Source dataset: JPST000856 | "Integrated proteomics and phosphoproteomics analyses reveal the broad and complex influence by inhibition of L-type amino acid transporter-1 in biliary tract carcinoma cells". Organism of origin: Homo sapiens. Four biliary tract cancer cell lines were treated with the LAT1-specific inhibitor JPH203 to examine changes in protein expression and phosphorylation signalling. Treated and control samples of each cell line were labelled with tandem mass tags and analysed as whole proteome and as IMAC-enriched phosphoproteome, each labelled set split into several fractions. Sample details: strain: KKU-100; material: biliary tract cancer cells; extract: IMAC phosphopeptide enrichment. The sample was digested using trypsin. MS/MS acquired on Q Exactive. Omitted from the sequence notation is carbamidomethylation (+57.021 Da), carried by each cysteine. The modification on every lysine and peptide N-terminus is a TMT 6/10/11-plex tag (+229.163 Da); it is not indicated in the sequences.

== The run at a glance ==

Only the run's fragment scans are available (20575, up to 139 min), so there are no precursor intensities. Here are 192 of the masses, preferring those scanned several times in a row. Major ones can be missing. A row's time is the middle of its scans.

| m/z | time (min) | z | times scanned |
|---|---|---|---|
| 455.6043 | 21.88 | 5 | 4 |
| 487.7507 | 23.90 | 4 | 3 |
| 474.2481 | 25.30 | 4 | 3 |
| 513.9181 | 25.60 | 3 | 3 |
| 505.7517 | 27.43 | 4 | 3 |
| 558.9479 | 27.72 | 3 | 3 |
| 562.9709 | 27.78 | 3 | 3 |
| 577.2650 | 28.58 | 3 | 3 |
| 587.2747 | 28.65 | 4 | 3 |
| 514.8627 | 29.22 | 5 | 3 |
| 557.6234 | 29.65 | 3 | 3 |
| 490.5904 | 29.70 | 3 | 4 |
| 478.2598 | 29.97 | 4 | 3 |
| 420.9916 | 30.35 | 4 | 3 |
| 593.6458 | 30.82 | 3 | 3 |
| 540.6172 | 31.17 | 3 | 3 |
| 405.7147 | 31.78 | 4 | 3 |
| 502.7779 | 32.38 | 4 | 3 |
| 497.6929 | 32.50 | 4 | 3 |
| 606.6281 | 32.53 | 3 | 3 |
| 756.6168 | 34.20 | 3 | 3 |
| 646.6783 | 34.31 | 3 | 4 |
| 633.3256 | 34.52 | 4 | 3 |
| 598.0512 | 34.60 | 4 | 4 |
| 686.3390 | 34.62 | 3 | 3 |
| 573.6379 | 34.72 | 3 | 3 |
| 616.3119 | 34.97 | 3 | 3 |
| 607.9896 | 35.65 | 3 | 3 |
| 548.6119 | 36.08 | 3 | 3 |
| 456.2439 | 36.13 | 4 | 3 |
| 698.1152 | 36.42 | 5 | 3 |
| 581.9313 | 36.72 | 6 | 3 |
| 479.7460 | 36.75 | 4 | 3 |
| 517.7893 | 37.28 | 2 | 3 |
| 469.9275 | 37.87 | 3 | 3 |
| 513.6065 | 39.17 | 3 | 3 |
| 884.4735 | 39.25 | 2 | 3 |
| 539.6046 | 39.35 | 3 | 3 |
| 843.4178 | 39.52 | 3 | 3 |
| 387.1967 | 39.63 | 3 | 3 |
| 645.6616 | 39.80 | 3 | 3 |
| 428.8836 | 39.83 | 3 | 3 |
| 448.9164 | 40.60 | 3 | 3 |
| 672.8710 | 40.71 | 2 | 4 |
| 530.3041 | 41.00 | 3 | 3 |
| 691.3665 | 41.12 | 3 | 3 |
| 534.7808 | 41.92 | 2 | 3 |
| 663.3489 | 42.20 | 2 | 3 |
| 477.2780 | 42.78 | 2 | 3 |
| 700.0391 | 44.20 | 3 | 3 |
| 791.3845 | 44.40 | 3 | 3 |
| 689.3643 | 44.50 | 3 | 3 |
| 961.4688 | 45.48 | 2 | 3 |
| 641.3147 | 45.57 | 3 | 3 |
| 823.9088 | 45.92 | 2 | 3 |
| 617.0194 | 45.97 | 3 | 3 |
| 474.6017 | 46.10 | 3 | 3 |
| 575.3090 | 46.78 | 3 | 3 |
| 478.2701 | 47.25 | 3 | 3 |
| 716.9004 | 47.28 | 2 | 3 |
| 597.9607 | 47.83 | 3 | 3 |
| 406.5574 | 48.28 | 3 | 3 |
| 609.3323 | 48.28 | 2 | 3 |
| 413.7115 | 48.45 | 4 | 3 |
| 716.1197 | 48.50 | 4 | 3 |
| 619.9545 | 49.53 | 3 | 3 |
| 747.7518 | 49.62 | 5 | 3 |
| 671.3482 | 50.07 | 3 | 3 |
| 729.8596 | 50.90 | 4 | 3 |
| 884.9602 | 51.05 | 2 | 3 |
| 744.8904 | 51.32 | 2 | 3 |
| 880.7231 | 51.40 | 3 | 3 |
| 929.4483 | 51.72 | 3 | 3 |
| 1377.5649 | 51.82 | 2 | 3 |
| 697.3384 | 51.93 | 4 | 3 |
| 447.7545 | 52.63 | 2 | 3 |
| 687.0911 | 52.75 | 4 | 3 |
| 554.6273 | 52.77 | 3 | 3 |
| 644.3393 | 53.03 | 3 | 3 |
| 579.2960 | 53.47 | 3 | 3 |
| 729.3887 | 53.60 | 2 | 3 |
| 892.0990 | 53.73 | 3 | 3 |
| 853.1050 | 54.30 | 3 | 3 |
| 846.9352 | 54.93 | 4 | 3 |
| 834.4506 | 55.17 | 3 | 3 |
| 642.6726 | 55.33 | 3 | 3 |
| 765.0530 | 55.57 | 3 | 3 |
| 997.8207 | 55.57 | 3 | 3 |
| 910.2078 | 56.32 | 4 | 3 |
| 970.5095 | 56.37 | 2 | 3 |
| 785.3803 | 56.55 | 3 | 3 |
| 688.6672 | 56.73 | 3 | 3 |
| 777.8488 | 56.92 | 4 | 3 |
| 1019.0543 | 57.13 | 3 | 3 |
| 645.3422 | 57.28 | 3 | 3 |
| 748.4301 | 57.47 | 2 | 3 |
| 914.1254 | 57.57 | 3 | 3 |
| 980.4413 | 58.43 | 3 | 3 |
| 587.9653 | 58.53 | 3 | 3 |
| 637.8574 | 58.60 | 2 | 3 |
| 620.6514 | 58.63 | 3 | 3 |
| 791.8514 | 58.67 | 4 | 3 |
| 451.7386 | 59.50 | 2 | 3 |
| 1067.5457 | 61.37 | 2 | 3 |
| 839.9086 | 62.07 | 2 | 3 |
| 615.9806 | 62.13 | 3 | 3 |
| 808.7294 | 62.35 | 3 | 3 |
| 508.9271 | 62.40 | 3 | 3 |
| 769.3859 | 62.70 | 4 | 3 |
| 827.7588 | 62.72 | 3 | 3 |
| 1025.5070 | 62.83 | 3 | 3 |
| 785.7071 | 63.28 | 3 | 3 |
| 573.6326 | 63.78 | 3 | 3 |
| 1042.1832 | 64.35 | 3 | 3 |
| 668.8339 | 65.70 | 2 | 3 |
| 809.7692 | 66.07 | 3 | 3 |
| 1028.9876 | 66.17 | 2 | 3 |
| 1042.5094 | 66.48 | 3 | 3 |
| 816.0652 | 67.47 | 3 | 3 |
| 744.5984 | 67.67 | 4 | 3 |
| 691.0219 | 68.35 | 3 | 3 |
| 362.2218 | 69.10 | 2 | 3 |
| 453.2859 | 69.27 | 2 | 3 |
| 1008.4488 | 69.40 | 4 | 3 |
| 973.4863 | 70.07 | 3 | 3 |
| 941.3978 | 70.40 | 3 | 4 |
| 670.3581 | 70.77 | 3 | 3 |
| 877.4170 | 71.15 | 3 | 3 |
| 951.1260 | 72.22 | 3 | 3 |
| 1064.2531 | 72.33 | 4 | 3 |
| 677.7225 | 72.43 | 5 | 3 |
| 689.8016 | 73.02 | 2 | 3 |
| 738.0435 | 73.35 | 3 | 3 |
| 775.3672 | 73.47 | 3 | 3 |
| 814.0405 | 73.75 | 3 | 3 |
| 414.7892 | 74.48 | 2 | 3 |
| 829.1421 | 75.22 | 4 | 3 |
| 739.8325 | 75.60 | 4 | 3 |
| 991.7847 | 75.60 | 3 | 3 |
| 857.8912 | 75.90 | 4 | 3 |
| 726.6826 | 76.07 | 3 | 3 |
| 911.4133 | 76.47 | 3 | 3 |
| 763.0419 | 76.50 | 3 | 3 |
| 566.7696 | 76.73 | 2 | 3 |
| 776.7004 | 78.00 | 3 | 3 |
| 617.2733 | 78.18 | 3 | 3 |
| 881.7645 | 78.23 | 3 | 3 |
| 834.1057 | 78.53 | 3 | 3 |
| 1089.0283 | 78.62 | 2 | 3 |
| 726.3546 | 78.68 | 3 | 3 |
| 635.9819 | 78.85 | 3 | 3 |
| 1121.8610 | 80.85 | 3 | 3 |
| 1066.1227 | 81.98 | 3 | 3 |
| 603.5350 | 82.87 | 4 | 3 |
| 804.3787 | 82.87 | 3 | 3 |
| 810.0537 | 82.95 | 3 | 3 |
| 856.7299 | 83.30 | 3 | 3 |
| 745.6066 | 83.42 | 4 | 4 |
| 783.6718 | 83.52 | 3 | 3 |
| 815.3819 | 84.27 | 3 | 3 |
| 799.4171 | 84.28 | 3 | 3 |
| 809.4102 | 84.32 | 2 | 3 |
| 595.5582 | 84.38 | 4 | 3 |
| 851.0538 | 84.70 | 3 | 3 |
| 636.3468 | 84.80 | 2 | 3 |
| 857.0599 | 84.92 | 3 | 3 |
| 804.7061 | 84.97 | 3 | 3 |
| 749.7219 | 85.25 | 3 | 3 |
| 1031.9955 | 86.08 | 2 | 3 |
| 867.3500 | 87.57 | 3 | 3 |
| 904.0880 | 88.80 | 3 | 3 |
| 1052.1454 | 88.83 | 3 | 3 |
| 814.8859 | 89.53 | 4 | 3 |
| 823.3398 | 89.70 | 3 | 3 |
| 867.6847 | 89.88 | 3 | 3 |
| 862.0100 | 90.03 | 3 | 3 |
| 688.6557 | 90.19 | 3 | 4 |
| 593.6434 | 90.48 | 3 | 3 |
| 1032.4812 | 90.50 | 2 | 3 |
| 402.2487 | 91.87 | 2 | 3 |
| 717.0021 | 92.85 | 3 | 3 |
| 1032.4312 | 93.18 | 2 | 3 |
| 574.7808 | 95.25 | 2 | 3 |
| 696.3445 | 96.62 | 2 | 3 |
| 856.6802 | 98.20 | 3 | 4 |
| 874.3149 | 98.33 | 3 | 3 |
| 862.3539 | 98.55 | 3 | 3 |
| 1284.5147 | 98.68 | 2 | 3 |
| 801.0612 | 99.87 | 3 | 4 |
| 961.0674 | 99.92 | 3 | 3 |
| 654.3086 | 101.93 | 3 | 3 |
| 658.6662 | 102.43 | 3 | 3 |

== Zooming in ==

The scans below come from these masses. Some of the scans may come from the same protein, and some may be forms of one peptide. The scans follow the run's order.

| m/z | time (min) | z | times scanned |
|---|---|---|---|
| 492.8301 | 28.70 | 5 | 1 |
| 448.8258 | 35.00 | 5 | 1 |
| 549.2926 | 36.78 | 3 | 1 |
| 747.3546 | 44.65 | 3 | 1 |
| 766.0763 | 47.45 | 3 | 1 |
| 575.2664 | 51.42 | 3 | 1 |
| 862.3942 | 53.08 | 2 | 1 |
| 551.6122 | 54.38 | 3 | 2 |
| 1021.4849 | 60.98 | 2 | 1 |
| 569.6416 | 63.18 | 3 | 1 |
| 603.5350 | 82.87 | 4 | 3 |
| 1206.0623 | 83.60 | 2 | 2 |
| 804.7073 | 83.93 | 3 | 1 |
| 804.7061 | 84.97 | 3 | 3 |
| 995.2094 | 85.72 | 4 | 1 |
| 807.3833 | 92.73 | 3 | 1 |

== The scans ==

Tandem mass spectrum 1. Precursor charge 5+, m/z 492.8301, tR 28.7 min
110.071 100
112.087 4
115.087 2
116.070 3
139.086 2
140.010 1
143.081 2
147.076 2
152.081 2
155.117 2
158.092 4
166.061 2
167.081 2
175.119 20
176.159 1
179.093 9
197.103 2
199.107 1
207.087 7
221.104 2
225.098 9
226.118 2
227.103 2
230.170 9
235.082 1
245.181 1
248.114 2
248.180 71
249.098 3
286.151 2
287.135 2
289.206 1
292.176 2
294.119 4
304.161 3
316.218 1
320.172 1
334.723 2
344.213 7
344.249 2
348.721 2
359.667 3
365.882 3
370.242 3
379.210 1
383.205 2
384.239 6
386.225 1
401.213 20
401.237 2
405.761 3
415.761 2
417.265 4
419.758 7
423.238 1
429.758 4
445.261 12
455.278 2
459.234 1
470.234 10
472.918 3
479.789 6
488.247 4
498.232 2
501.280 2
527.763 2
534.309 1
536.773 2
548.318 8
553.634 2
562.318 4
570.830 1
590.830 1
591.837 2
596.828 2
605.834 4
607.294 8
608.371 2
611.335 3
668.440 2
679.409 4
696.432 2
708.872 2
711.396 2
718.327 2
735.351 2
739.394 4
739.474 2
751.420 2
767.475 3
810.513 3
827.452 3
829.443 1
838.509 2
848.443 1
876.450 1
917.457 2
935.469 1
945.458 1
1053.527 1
Fragment annotation: -
Shortlist: unknown

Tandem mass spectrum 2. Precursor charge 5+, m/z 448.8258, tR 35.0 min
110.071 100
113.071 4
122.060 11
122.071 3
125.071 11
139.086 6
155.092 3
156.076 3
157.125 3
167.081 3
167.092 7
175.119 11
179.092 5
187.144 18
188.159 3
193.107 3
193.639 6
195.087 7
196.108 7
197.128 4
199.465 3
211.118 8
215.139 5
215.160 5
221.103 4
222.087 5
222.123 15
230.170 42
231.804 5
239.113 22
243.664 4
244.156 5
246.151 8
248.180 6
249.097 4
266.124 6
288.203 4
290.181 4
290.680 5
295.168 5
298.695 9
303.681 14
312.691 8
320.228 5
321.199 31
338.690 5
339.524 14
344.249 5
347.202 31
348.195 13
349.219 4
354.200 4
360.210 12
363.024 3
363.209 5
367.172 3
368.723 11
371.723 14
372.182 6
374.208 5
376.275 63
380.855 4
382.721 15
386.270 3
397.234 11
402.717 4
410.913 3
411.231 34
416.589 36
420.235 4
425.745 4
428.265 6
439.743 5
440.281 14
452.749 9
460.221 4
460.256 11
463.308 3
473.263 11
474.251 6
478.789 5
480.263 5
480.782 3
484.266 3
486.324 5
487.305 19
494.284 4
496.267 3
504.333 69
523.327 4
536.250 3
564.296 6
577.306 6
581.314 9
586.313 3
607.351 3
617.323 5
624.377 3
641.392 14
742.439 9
Fragment annotation: y(1) (376.28), y(2) (504.33), y(3) (641.39), y(3)++ (321.20), y(4) (742.44), y(4)++ (371.72), y(5)++ (428.27), y(6)++ (478.79), b(1) (386.27), b(1)++ (193.64), b(3) (624.38), b(3)++ (312.69), b(6)++ (460.22), y(2)-H2O (486.32), y(2)-NH3 (487.31), y(2)-NH3++ (244.16), y(4)-NH3++ (363.21), b(3)-NH3 (607.35), b(4)-H3PO4++ (347.20), b(5)-H3PO4++ (382.72), b(6)-H3PO4++ (411.23), TI-CO internal (187.14), TI-H2O internal (197.13), TH-CO internal (211.12), TI internal (215.14), TH-H2O internal (221.10), TH internal (239.11), HQ internal (266.12), THQ internal (367.17), imm H (110.07), whole tag (230.17)
Shortlist:
#1 RTHS(+79.97)AGTS(+79.97)PTITHQK [70%]
#2 RTHS(+79.97)AGT(+79.97)SPTITHQK [25%]
Protein: Insulin receptor substrate 1 (IRS1, P35568)

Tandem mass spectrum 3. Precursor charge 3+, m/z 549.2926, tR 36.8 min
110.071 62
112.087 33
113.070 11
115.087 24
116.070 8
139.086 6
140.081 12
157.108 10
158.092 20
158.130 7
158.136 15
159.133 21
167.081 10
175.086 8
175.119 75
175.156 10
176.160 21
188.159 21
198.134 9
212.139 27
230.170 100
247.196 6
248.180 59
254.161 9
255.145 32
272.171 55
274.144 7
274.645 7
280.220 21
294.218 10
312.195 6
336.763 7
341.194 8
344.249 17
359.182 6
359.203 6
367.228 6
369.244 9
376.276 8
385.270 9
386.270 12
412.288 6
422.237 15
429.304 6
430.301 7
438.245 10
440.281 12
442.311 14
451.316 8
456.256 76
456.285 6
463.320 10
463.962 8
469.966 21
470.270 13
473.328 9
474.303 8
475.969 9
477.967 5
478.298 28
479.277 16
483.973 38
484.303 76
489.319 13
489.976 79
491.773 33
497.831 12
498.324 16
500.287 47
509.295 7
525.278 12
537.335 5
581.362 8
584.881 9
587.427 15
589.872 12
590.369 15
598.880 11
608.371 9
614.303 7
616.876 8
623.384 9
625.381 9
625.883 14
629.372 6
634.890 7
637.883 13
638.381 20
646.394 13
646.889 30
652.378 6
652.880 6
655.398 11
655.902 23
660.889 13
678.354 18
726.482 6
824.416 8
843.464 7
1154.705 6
Fragment annotation: y(1) (175.12), y(2) (272.17), y(3) (359.20), y(4) (456.26), b(1) (587.43), b(1)++ (294.22), y(1)-H2O (157.11), y(1)-NH3 (158.09), y(2)-H2O (254.16), y(2)-NH3 (255.15), y(3)-H2O (341.19), y(4)-H2O (438.25), y(5)-H3PO4 (525.28), b(3)-H3PO4++ (385.27), b(4)-H3PO4++ (463.32), imm R-NH3 (112.09), whole tag (230.17)
Shortlist:
#1 KLS(+79.97)RS(+79.97)PSPR [90%]
#2 KLS(+79.97)RSPS(+79.97)PR [10%]
Protein: Serine/arginine-rich splicing factor 11 (SRSF11, Q05519)

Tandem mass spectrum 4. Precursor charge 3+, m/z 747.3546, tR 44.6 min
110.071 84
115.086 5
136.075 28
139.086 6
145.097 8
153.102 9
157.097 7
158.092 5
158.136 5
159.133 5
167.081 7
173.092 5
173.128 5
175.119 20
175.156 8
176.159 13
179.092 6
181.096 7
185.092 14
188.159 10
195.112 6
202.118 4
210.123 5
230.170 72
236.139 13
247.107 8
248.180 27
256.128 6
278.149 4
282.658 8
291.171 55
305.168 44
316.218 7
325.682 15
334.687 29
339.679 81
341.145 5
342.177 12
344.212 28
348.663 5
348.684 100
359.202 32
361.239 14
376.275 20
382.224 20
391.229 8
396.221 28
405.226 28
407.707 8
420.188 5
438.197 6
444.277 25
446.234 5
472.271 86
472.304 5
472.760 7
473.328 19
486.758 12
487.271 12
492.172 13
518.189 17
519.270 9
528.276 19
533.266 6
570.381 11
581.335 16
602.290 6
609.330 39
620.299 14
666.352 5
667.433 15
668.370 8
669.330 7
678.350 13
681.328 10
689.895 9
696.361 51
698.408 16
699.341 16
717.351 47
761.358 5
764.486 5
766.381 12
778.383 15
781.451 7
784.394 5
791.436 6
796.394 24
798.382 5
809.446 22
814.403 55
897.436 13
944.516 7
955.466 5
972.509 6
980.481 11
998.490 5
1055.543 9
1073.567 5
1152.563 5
Fragment annotation: y(1) (175.12), y(3) (359.20), y(4) (446.23), y(5) (533.27), y(6) (620.30), y(7) (717.35), y(8) (814.40), y(8)++ (407.71), b(1) (344.21), b(2) (472.27), b(3) (609.33), b(3)++ (305.17), b(4) (696.36), b(4)++ (348.68), b(5) (809.45), b(5)++ (405.23), b(6) (972.51), b(6)++ (486.76), y(1)-NH3 (158.09), y(3)-NH3 (342.18), y(6)-H2O (602.29), y(7)-H2O (699.34), y(8)-H2O (796.39), y(9)-H3PO4 (897.44), y(10)-H3PO4 (998.49), b(4)-H2O (678.35), b(4)-H2O++ (339.68), b(5)-H2O (791.44), b(5)-H2O++ (396.22), b(7)-H2O (1055.54), b(7)-H2O++ (528.28), a(1) (316.22), a(2) (444.28), a(3) (581.34), a(4) (668.37), a(5) (781.45), a(6) (944.52), TA-CO internal (145.10), PS-CO internal (157.10), PS-H2O internal (167.08), TA internal (173.09), PS internal (185.09), PP internal (195.11), imm H (110.07), imm Y (136.08), whole tag (230.17)
Shortlist:
#1 NQHSLYTATT(+79.97)PPSSSPSR [95%]
Protein: TGF-beta-activated kinase 1 and MAP3K7-binding protein 3 (TAB3, Q8N5C8)

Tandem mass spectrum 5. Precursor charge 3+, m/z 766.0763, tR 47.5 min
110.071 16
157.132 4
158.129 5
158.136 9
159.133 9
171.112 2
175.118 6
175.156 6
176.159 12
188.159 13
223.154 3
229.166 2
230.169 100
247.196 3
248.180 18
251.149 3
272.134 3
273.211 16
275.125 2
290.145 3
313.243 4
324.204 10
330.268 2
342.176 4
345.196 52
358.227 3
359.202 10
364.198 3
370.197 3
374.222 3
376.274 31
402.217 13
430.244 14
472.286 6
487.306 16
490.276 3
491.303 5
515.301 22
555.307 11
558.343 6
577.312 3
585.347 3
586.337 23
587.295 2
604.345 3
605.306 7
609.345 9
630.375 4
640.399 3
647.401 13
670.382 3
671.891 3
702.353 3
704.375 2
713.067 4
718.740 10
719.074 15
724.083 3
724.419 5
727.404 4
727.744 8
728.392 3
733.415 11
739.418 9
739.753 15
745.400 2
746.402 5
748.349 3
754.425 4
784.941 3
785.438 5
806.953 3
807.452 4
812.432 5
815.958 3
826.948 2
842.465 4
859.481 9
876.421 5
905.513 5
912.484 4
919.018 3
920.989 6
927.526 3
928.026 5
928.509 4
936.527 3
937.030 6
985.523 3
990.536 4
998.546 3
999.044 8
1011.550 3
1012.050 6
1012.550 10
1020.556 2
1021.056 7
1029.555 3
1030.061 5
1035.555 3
Fragment annotation: y(1) (376.27), y(2) (491.30), y(3) (647.40), y(3)++ (324.20), y(5) (859.48), y(5)++ (430.24), b(1) (345.20), b(2) (402.22), b(3) (515.30), b(4) (586.34), b(6) (812.43), b(7)++ (585.35), y(3)-NH3 (630.38), y(4)-NH3 (745.40), y(6)-H3PO4 (928.51), y(7)-H3PO4 (1029.56), y(10)-H3PO4++ (806.95), y(13)-H3PO4++ (927.53), b(9)-H3PO4++ (670.38), a(2) (374.22), a(3) (487.31), a(4) (558.34), parent-H3PO4+++ (733.42), whole tag (230.17), y(10)-H3PO4++ iso1 (807.45), y(13)-H3PO4++ iso1 (928.03)
Shortlist:
#1 DGLAPEKTS(+79.97)PDRDK [90%]
#2 DGLAPEKT(+79.97)SPDRDK [5%]
Protein: Arginine/serine-rich coiled-coil protein 2 (RSRC2, Q7L4I2)

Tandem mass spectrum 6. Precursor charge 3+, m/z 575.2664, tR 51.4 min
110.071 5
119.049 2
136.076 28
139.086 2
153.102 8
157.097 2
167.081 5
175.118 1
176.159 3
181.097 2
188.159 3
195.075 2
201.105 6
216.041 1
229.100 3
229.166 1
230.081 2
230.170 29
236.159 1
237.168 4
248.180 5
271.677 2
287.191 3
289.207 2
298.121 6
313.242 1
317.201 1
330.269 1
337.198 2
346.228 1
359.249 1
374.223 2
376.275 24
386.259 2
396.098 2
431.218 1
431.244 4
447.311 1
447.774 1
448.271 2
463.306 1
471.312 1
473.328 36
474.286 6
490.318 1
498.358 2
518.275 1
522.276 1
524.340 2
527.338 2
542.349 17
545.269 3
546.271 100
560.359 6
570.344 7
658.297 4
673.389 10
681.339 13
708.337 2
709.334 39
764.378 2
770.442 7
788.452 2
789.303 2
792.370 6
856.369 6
Fragment annotation: y(1) (376.28), y(2) (473.33), y(2)++ (237.17), b(1) (287.19), b(2) (374.22), b(3) (431.24), b(4) (546.27), b(5) (709.33), b(6) (856.37), y(1)-NH3 (359.25), y(3)-H3PO4 (542.35), y(3)-H3PO4++ (271.68), y(4)-H3PO4 (673.39), y(4)-H3PO4++ (337.20), y(5)-H3PO4 (770.44), b(6)-CH4SO (792.37), a(2) (346.23), a(4) (518.28), a(5) (681.34), PM-CO internal (201.11), PM internal (229.10), PMS(+79.97) internal (396.10), imm Y (136.08), whole tag (230.17)
Shortlist:
#1 GSGDYM(+15.99)PMS(+79.97)PK [99%]
Protein: Insulin receptor substrate 1 (IRS1, P35568)

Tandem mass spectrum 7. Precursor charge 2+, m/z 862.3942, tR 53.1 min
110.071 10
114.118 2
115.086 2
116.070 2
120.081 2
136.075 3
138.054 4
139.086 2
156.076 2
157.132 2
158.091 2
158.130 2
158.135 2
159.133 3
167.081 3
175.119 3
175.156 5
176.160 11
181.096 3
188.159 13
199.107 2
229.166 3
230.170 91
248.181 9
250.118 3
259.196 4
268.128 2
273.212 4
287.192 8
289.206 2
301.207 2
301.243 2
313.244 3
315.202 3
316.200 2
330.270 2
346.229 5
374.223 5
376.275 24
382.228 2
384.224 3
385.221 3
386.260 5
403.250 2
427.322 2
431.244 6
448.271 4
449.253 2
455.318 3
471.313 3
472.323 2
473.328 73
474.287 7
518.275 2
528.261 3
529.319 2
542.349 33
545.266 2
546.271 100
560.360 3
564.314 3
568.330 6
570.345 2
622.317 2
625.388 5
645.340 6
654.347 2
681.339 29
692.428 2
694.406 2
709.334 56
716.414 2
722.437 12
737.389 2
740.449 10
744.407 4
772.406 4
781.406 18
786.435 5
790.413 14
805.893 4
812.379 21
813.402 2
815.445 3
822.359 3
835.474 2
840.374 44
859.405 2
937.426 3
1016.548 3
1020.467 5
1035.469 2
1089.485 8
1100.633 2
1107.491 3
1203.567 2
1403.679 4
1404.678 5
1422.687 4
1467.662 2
The same neutral mass as scan 6, in a different charge state, but 2 min later. A modification may sit on another residue here, which would move the fragments between the two sites. The peaks in common include scan 6's b(1), b(2), b(3), b(4), b(5), y(1) and y(2).
Fragment annotation: y(1) (376.28), y(2) (473.33), b(1) (287.19), b(2) (374.22), b(3) (431.24), b(4) (546.27), b(5) (709.33), b(6) (840.37), b(7) (937.43), y(2)-H2O (455.32), y(3)-H3PO4 (542.35), y(3)-H2O (622.32), y(5)-H3PO4 (786.44), b(4)-H2O (528.26), b(6)-H2O (822.36), b(8)-CH4SO (1020.47), a(1) (259.20), a(2) (346.23), a(3) (403.25), a(4) (518.28), a(5) (681.34), a(6) (812.38), parent-H3PO4++ (813.40), imm Y (136.08), whole tag (230.17)
Shortlist:
#1 GSGDYMPM(+15.99)S(+79.97)PK [99%]
Protein: Insulin receptor substrate 1 (IRS1, P35568)

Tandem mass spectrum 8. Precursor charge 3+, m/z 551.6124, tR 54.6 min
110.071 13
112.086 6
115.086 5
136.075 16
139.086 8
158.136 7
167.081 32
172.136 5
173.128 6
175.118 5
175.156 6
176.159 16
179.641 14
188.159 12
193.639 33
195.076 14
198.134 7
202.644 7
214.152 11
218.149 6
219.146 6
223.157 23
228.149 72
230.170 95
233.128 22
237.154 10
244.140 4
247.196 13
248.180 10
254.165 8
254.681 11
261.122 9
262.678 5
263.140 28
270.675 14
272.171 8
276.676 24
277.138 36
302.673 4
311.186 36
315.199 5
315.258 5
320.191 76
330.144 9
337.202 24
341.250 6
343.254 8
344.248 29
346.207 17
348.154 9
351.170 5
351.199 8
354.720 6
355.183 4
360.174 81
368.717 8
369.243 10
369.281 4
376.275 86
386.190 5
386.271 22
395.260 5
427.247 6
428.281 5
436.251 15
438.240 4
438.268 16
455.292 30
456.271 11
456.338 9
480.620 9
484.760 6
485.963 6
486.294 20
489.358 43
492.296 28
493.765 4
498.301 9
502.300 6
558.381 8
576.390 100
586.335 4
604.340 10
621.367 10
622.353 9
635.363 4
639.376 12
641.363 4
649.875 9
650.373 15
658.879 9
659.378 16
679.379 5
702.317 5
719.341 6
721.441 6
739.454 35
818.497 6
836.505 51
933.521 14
Fragment annotation: y(1) (376.28), y(2) (489.36), y(3) (576.39), y(4) (739.45), y(5) (836.51), b(1) (386.27), b(1)++ (193.64), b(2)++ (277.14), y(3)-H2O (558.38), y(4)-H2O (721.44), y(5)-H2O (818.50), b(2)-H3PO4 (455.29), b(2)-H3PO4++ (228.15), b(3)-H3PO4++ (276.68), b(4)-H3PO4 (719.34), b(4)-H3PO4++ (360.17), PYS-H2O internal (330.14), PYS internal (348.15), imm R-NH3 (112.09), imm Y (136.08), whole tag (230.17)
Shortlist:
#1 RS(+79.97)PS(+79.97)PYSLK [99%]
Protein: Bromodomain and PHD finger-containing protein 3 (BRPF3, Q9ULD4)

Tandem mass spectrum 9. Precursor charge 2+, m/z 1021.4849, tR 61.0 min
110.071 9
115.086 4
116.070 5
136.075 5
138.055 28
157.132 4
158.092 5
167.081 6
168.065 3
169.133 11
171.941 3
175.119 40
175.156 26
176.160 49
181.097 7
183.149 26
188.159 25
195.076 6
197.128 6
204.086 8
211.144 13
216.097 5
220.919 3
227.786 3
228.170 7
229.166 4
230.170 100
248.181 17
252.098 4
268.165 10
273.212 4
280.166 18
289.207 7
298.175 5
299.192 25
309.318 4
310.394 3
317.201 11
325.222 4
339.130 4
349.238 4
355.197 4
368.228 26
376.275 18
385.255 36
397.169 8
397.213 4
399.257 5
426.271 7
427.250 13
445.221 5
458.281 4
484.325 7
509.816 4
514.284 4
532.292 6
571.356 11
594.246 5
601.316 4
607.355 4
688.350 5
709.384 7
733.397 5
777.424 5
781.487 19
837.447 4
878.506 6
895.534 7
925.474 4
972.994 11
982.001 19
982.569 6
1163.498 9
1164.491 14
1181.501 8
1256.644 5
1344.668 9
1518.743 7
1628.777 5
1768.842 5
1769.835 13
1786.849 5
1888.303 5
Fragment annotation: y(1) (175.12), y(3) (385.26), y(4) (484.33), y(5) (571.36), y(7) (781.49), y(8) (895.53), y(9) (982.57), y(11) (1256.64), b(1) (397.17), y(1)-NH3 (158.09), y(3)-NH3 (368.23), y(8)-NH3 (878.51), y(15)-NH3 (1628.78), b(2)-H3PO4 (427.25), b(3)-H3PO4 (514.28), b(3)-H2O (594.25), b(4)-H3PO4 (601.32), b(5)-H3PO4 (688.35), b(9)-H3PO4 (1163.50), PIS-H2O internal (280.17), PIS internal (298.18), whole tag (230.17)
Shortlist:
#1 S(+79.97)QSSSNCSNPISVPLR [80%]
#2 SQSS(+79.97)SNCSNPISVPLR [10%]
#3 SQSSS(+79.97)NCSNPISVPLR [10%]
Protein: Insulin receptor substrate 1 (IRS1, P35568)

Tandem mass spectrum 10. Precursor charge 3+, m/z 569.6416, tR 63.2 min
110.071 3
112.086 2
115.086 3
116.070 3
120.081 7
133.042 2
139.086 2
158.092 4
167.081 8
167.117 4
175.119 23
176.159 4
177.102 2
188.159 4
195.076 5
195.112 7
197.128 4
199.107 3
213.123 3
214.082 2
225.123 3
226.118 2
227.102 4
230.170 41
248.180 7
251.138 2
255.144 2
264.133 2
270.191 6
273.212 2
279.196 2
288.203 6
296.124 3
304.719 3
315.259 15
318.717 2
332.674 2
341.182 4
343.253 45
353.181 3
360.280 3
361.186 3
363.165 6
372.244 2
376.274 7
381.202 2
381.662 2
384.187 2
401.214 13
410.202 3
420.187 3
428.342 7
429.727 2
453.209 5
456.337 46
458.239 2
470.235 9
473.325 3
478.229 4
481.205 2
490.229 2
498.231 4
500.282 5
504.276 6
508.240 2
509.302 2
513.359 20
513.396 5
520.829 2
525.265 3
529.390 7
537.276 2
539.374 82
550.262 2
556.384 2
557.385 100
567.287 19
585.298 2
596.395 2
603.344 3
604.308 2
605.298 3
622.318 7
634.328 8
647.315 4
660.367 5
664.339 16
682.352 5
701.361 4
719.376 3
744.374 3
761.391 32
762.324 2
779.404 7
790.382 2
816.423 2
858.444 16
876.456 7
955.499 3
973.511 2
Fragment annotation: y(1) (175.12), y(3) (401.21), y(6) (762.32), y(6)++ (381.66), b(1) (343.25), b(2) (456.34), b(3) (557.39), y(1)-NH3 (158.09), y(3)-NH3 (384.19), y(4)-H3PO4 (470.24), y(5)-H3PO4 (567.29), y(6)-H3PO4 (664.34), y(6)-H3PO4++ (332.67), y(7)-H3PO4 (761.39), y(7)-H3PO4++ (381.20), y(8)-H3PO4 (858.44), y(8)-H3PO4++ (429.73), y(9)-H3PO4 (955.50), b(3)-H2O (539.37), a(1) (315.26), a(2) (428.34), a(3) (529.39), PP-CO internal (167.12), PP internal (195.11), TP internal (199.11), PE internal (227.10), imm R-NH3 (112.09), whole tag (230.17)
Shortlist:
#1 LITPPPPPPS(+79.97)PER [99%]
Protein: Proline-rich protein 11 (PRR11, Q96HE9)

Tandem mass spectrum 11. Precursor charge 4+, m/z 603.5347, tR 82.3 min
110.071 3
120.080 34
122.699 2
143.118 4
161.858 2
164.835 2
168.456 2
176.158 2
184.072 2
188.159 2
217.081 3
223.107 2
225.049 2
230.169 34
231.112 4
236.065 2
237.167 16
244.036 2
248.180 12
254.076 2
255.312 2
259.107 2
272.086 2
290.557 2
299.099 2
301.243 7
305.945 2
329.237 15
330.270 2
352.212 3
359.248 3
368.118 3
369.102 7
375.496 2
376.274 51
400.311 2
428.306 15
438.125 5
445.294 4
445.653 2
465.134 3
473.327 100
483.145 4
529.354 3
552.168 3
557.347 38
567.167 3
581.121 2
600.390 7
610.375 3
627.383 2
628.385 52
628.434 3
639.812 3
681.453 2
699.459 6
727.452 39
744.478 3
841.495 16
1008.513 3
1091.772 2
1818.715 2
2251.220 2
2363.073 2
Fragment annotation: y(1) (376.27), y(2) (473.33), y(2)++ (237.17), b(1) (329.24), b(2) (428.31), b(3) (557.35), b(4) (628.39), b(5) (727.45), b(6) (841.50), y(1)-NH3 (359.25), b(4)-H2O (610.38), a(1) (301.24), a(2) (400.31), a(3) (529.35), a(4) (600.39), a(5) (699.46), imm F (120.08), whole tag (230.17)
Shortlist:
#1 VVEAVNSDS(+79.97)DS(+79.97)EFGIPK [50%]
#2 VVEAVNS(+79.97)DSDS(+79.97)EFGIPK [25%]
#3 VVEAVNS(+79.97)DS(+79.97)DSEFGIPK [25%]
Protein: DNA topoisomerase 2-beta (TOP2B, Q02880)

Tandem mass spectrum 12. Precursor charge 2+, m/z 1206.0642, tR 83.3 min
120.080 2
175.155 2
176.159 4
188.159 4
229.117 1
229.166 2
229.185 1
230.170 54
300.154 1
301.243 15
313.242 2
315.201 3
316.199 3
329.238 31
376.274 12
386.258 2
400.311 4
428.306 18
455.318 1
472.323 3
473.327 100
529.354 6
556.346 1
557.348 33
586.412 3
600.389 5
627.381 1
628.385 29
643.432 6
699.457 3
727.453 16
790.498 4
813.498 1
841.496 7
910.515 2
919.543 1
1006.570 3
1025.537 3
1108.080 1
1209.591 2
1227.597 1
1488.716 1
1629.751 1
Fragment annotation: y(1) (376.27), y(2) (473.33), y(3) (586.41), y(4) (643.43), y(5) (790.50), y(6) (919.54), y(7) (1006.57), b(1) (329.24), b(2) (428.31), b(3) (557.35), b(4) (628.39), b(5) (727.45), b(6) (841.50), y(2)-H2O (455.32), b(7)-H3PO4 (910.52), b(8)-H3PO4 (1025.54), a(1) (301.24), a(2) (400.31), a(3) (529.35), a(4) (600.39), a(5) (699.46), a(6) (813.50), VE internal (229.12), VEA internal (300.15), imm F (120.08), whole tag (230.17)
Shortlist:
#1 VVEAVNS(+79.97)DS(+79.97)DSEFGIPK [60%]
#2 VVEAVNS(+79.97)DSDS(+79.97)EFGIPK [30%]
#3 VVEAVNSDS(+79.97)DS(+79.97)EFGIPK [10%]
Protein: DNA topoisomerase 2-beta (TOP2B, Q02880)

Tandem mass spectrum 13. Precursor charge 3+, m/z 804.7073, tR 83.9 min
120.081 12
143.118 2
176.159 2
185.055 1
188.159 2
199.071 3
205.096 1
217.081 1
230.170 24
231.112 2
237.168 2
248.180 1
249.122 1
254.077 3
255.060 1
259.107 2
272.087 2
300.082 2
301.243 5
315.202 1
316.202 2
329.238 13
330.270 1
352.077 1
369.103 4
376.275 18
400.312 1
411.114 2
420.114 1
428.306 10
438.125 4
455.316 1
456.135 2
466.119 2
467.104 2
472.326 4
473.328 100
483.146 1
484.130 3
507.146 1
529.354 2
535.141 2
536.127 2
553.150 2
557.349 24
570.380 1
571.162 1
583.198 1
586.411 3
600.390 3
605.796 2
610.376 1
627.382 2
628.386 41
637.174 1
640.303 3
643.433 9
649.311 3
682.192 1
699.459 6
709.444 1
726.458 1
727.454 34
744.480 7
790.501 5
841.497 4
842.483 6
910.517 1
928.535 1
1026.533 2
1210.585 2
Fragment annotation: y(1) (376.28), y(2) (473.33), y(2)++ (237.17), y(3) (586.41), y(4) (643.43), y(5) (790.50), b(1) (329.24), b(2) (428.31), b(3) (557.35), b(4) (628.39), b(5) (727.45), b(6) (841.50), b(7) (928.54), y(2)-H2O (455.32), b(4)-H2O (610.38), b(5)-H2O (709.44), b(7)-H2O (910.52), b(8)-NH3 (1026.53), a(1) (301.24), a(2) (400.31), a(3) (529.35), a(4) (600.39), a(5) (699.46), FG internal (205.10), imm F (120.08), whole tag (230.17)
Shortlist:
#1 VVEAVNSDS(+79.97)DS(+79.97)EFGIPK isolated at M+1 [75%]
#2 VVEAVNS(+79.97)DS(+79.97)DSEFGIPK isolated at M+1 [10%]
#3 VVEAVNS(+79.97)DSDS(+79.97)EFGIPK isolated at M+1 [10%]
Protein: DNA topoisomerase 2-beta (TOP2B, Q02880)

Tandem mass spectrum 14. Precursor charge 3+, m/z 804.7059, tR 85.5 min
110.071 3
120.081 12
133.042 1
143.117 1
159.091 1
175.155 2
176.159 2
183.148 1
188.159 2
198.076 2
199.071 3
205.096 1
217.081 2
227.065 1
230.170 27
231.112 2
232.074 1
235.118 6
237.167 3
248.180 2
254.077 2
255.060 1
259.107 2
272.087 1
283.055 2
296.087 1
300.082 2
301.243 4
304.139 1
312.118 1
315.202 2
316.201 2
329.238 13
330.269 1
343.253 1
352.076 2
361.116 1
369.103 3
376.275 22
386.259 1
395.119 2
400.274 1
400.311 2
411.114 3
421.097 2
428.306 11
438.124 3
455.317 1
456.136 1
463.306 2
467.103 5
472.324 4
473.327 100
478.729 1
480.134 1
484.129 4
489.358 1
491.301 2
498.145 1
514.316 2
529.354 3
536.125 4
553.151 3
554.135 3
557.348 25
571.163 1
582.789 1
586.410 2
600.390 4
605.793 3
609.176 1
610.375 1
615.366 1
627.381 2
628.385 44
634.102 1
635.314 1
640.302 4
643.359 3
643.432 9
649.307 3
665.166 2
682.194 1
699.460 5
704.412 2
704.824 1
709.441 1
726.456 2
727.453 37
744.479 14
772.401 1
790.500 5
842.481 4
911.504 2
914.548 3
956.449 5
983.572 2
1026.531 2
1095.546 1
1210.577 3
Fragment annotation: y(1) (376.28), y(2) (473.33), y(2)++ (237.17), y(3) (586.41), y(4) (643.43), y(5) (790.50), b(1) (329.24), b(2) (428.31), b(3) (557.35), b(4) (628.39), b(5) (727.45), b(6) (842.48), y(2)-H2O (455.32), b(4)-H2O (610.38), b(5)-H2O (709.44), b(7)-H2O (911.50), b(8)-H2O (1026.53), a(1) (301.24), a(2) (400.31), a(3) (529.35), a(4) (600.39), a(5) (699.46), FG internal (205.10), imm F (120.08), whole tag (230.17)
Shortlist:
#1 VVEAVN(+0.98)SDS(+79.97)DS(+79.97)EFGIPK [90%]
Protein: DNA topoisomerase 2-beta (TOP2B, Q02880)

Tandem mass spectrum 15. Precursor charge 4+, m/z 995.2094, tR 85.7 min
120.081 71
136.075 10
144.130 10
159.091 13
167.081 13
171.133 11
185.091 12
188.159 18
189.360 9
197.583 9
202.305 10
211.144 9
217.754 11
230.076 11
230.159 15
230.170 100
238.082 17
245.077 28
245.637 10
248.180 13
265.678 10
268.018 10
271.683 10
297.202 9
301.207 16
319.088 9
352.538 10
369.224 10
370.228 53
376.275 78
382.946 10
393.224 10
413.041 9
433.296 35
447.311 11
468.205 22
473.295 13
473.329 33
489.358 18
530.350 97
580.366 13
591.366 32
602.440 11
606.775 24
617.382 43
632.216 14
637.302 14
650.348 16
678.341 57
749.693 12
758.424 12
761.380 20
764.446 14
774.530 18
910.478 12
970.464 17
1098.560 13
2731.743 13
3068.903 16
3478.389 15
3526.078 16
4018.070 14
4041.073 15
Fragment annotation: y(1) (376.28), y(2) (433.30), y(3) (530.35), y(3)++ (265.68), y(4) (617.38), y(5) (764.45), b(1) (301.21), b(2) (468.21), b(4) (678.34), y(16)-H3PO4++ (1098.56), b(2)-H3PO4 (370.23), b(4)-H3PO4 (580.37), b(5)-H2O (761.38), b(7)-H3PO4 (910.48), a(4) (650.35), SP-H2O internal (167.08), SP internal (185.09), PI internal (211.14), ND internal (230.08), ED internal (245.08), DK internal (473.30), imm F (120.08), imm Y (136.08), whole tag (230.17)
Shortlist:
#1 AS(+79.97)PITNDGEDEFVPS(+79.97)DGLDKDEYTFSPGK [55%]
#2 AS(+79.97)PITNDGEDEFVPSDGLDKDEYT(+79.97)FSPGK [30%]
#3 AS(+79.97)PITNDGEDEFVPSDGLDKDEY(+79.97)TFSPGK [5%]
Protein: DNA topoisomerase 2-beta (TOP2B, Q02880)

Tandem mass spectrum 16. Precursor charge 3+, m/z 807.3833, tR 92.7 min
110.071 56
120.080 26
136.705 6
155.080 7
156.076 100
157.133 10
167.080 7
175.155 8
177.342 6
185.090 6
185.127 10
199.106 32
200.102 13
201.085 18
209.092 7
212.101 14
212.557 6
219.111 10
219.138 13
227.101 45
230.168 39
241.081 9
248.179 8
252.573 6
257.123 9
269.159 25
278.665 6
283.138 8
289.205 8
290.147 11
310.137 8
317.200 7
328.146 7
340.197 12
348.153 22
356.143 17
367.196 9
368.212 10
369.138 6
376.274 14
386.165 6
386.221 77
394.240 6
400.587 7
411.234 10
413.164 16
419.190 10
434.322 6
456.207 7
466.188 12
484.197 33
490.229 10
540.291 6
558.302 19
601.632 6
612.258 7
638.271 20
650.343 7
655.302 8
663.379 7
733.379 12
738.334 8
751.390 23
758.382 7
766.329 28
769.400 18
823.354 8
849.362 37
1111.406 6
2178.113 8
Fragment annotation: y(1) (156.08), y(2) (269.16), y(3) (340.20), y(4) (411.23), y(5) (558.30), y(7) (758.38), b(1) (317.20), b(2) (484.20), b(4) (638.27), b(5) (766.33), b(2)-H3PO4 (386.22), b(2)-H2O (466.19), b(4)-H3PO4 (540.29), b(6)-H3PO4 (769.40), b(6)-H2O (849.36), a(1) (289.21), a(2) (456.21), a(5) (738.33), PG internal (155.08), AL-CO internal (157.13), AL internal (185.13), TP internal (199.11), AQ internal (200.10), AE internal (201.09), PE-H2O internal (209.09), FA internal (219.11), PE internal (227.10), GAQ internal (257.12), PGQ internal (283.14), FAA internal (290.15), TPE-H2O internal (310.14), TPE internal (328.15), AEF internal (348.15), PEE internal (356.14), EGAQ internal (386.17), PEEG internal (413.16), AEFA internal (419.19), PEEGAQ internal (612.26), imm H (110.07), imm F (120.08), whole tag (230.17)
Shortlist:
#1 SS(+79.97)PGQTPEEGAQALAEFAALH [98%]
Protein: Tubulin--tyrosine ligase-like protein 12 (TTLL12, Q14166)

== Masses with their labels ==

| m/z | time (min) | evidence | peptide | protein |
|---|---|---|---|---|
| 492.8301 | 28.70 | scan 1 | unknown | - |
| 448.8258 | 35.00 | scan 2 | RTHS(+79.97)AGTS(+79.97)PTITHQK (site uncertain) | IRS1 |
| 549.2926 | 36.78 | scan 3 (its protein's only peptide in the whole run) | KLS(+79.97)RS(+79.97)PSPR (site uncertain) | SRSF11 (rests on one peptide) |
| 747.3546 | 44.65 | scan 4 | NQHSLYTATT(+79.97)PPSSSPSR | TAB3 |
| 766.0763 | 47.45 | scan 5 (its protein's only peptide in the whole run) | DGLAPEKTS(+79.97)PDRDK (site uncertain) | RSRC2 (rests on one peptide) |
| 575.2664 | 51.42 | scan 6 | GSGDYM(+15.99)PMS(+79.97)PK | IRS1 |
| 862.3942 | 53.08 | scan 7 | GSGDYMPM(+15.99)S(+79.97)PK | IRS1 |
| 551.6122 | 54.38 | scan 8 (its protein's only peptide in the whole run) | RS(+79.97)PS(+79.97)PYSLK | BRPF3 (rests on one peptide) |
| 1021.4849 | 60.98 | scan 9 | S(+79.97)QSSSNCSNPISVPLR (site uncertain) | IRS1 |
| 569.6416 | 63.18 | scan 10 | LITPPPPPPS(+79.97)PER | PRR11 |
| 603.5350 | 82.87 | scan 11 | VVEAVNSDS(+79.97)DS(+79.97)EFGIPK (site uncertain) | TOP2B |
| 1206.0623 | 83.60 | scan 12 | VVEAVNS(+79.97)DS(+79.97)DSEFGIPK (site uncertain) | TOP2B |
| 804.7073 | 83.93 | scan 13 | VVEAVNSDS(+79.97)DS(+79.97)EFGIPK isolated at M+1 (site uncertain) | TOP2B |
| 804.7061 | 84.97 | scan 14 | VVEAVN(+0.98)SDS(+79.97)DS(+79.97)EFGIPK | TOP2B |
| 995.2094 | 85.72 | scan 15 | AS(+79.97)PITNDGEDEFVPS(+79.97)DGLDKDEYTFSPGK (site uncertain) | TOP2B |
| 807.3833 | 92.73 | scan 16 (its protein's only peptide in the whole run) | SS(+79.97)PGQTPEEGAQALAEFAALH | TTLL12 (rests on one peptide) |

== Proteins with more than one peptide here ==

- Scans 2, 6, 7 and 9: 3 peptides of Insulin receptor substrate 1 (IRS1, P35568). These scans cover residues 270-285, 524-538 and 628-638 of its 1242 residues.
- Scans 11, 12, 13, 14 and 15: 2 peptides of DNA topoisomerase 2-beta (TOP2B, Q02880). These scans cover residues 1399-1427 and 1516-1532 of its 1626 residues.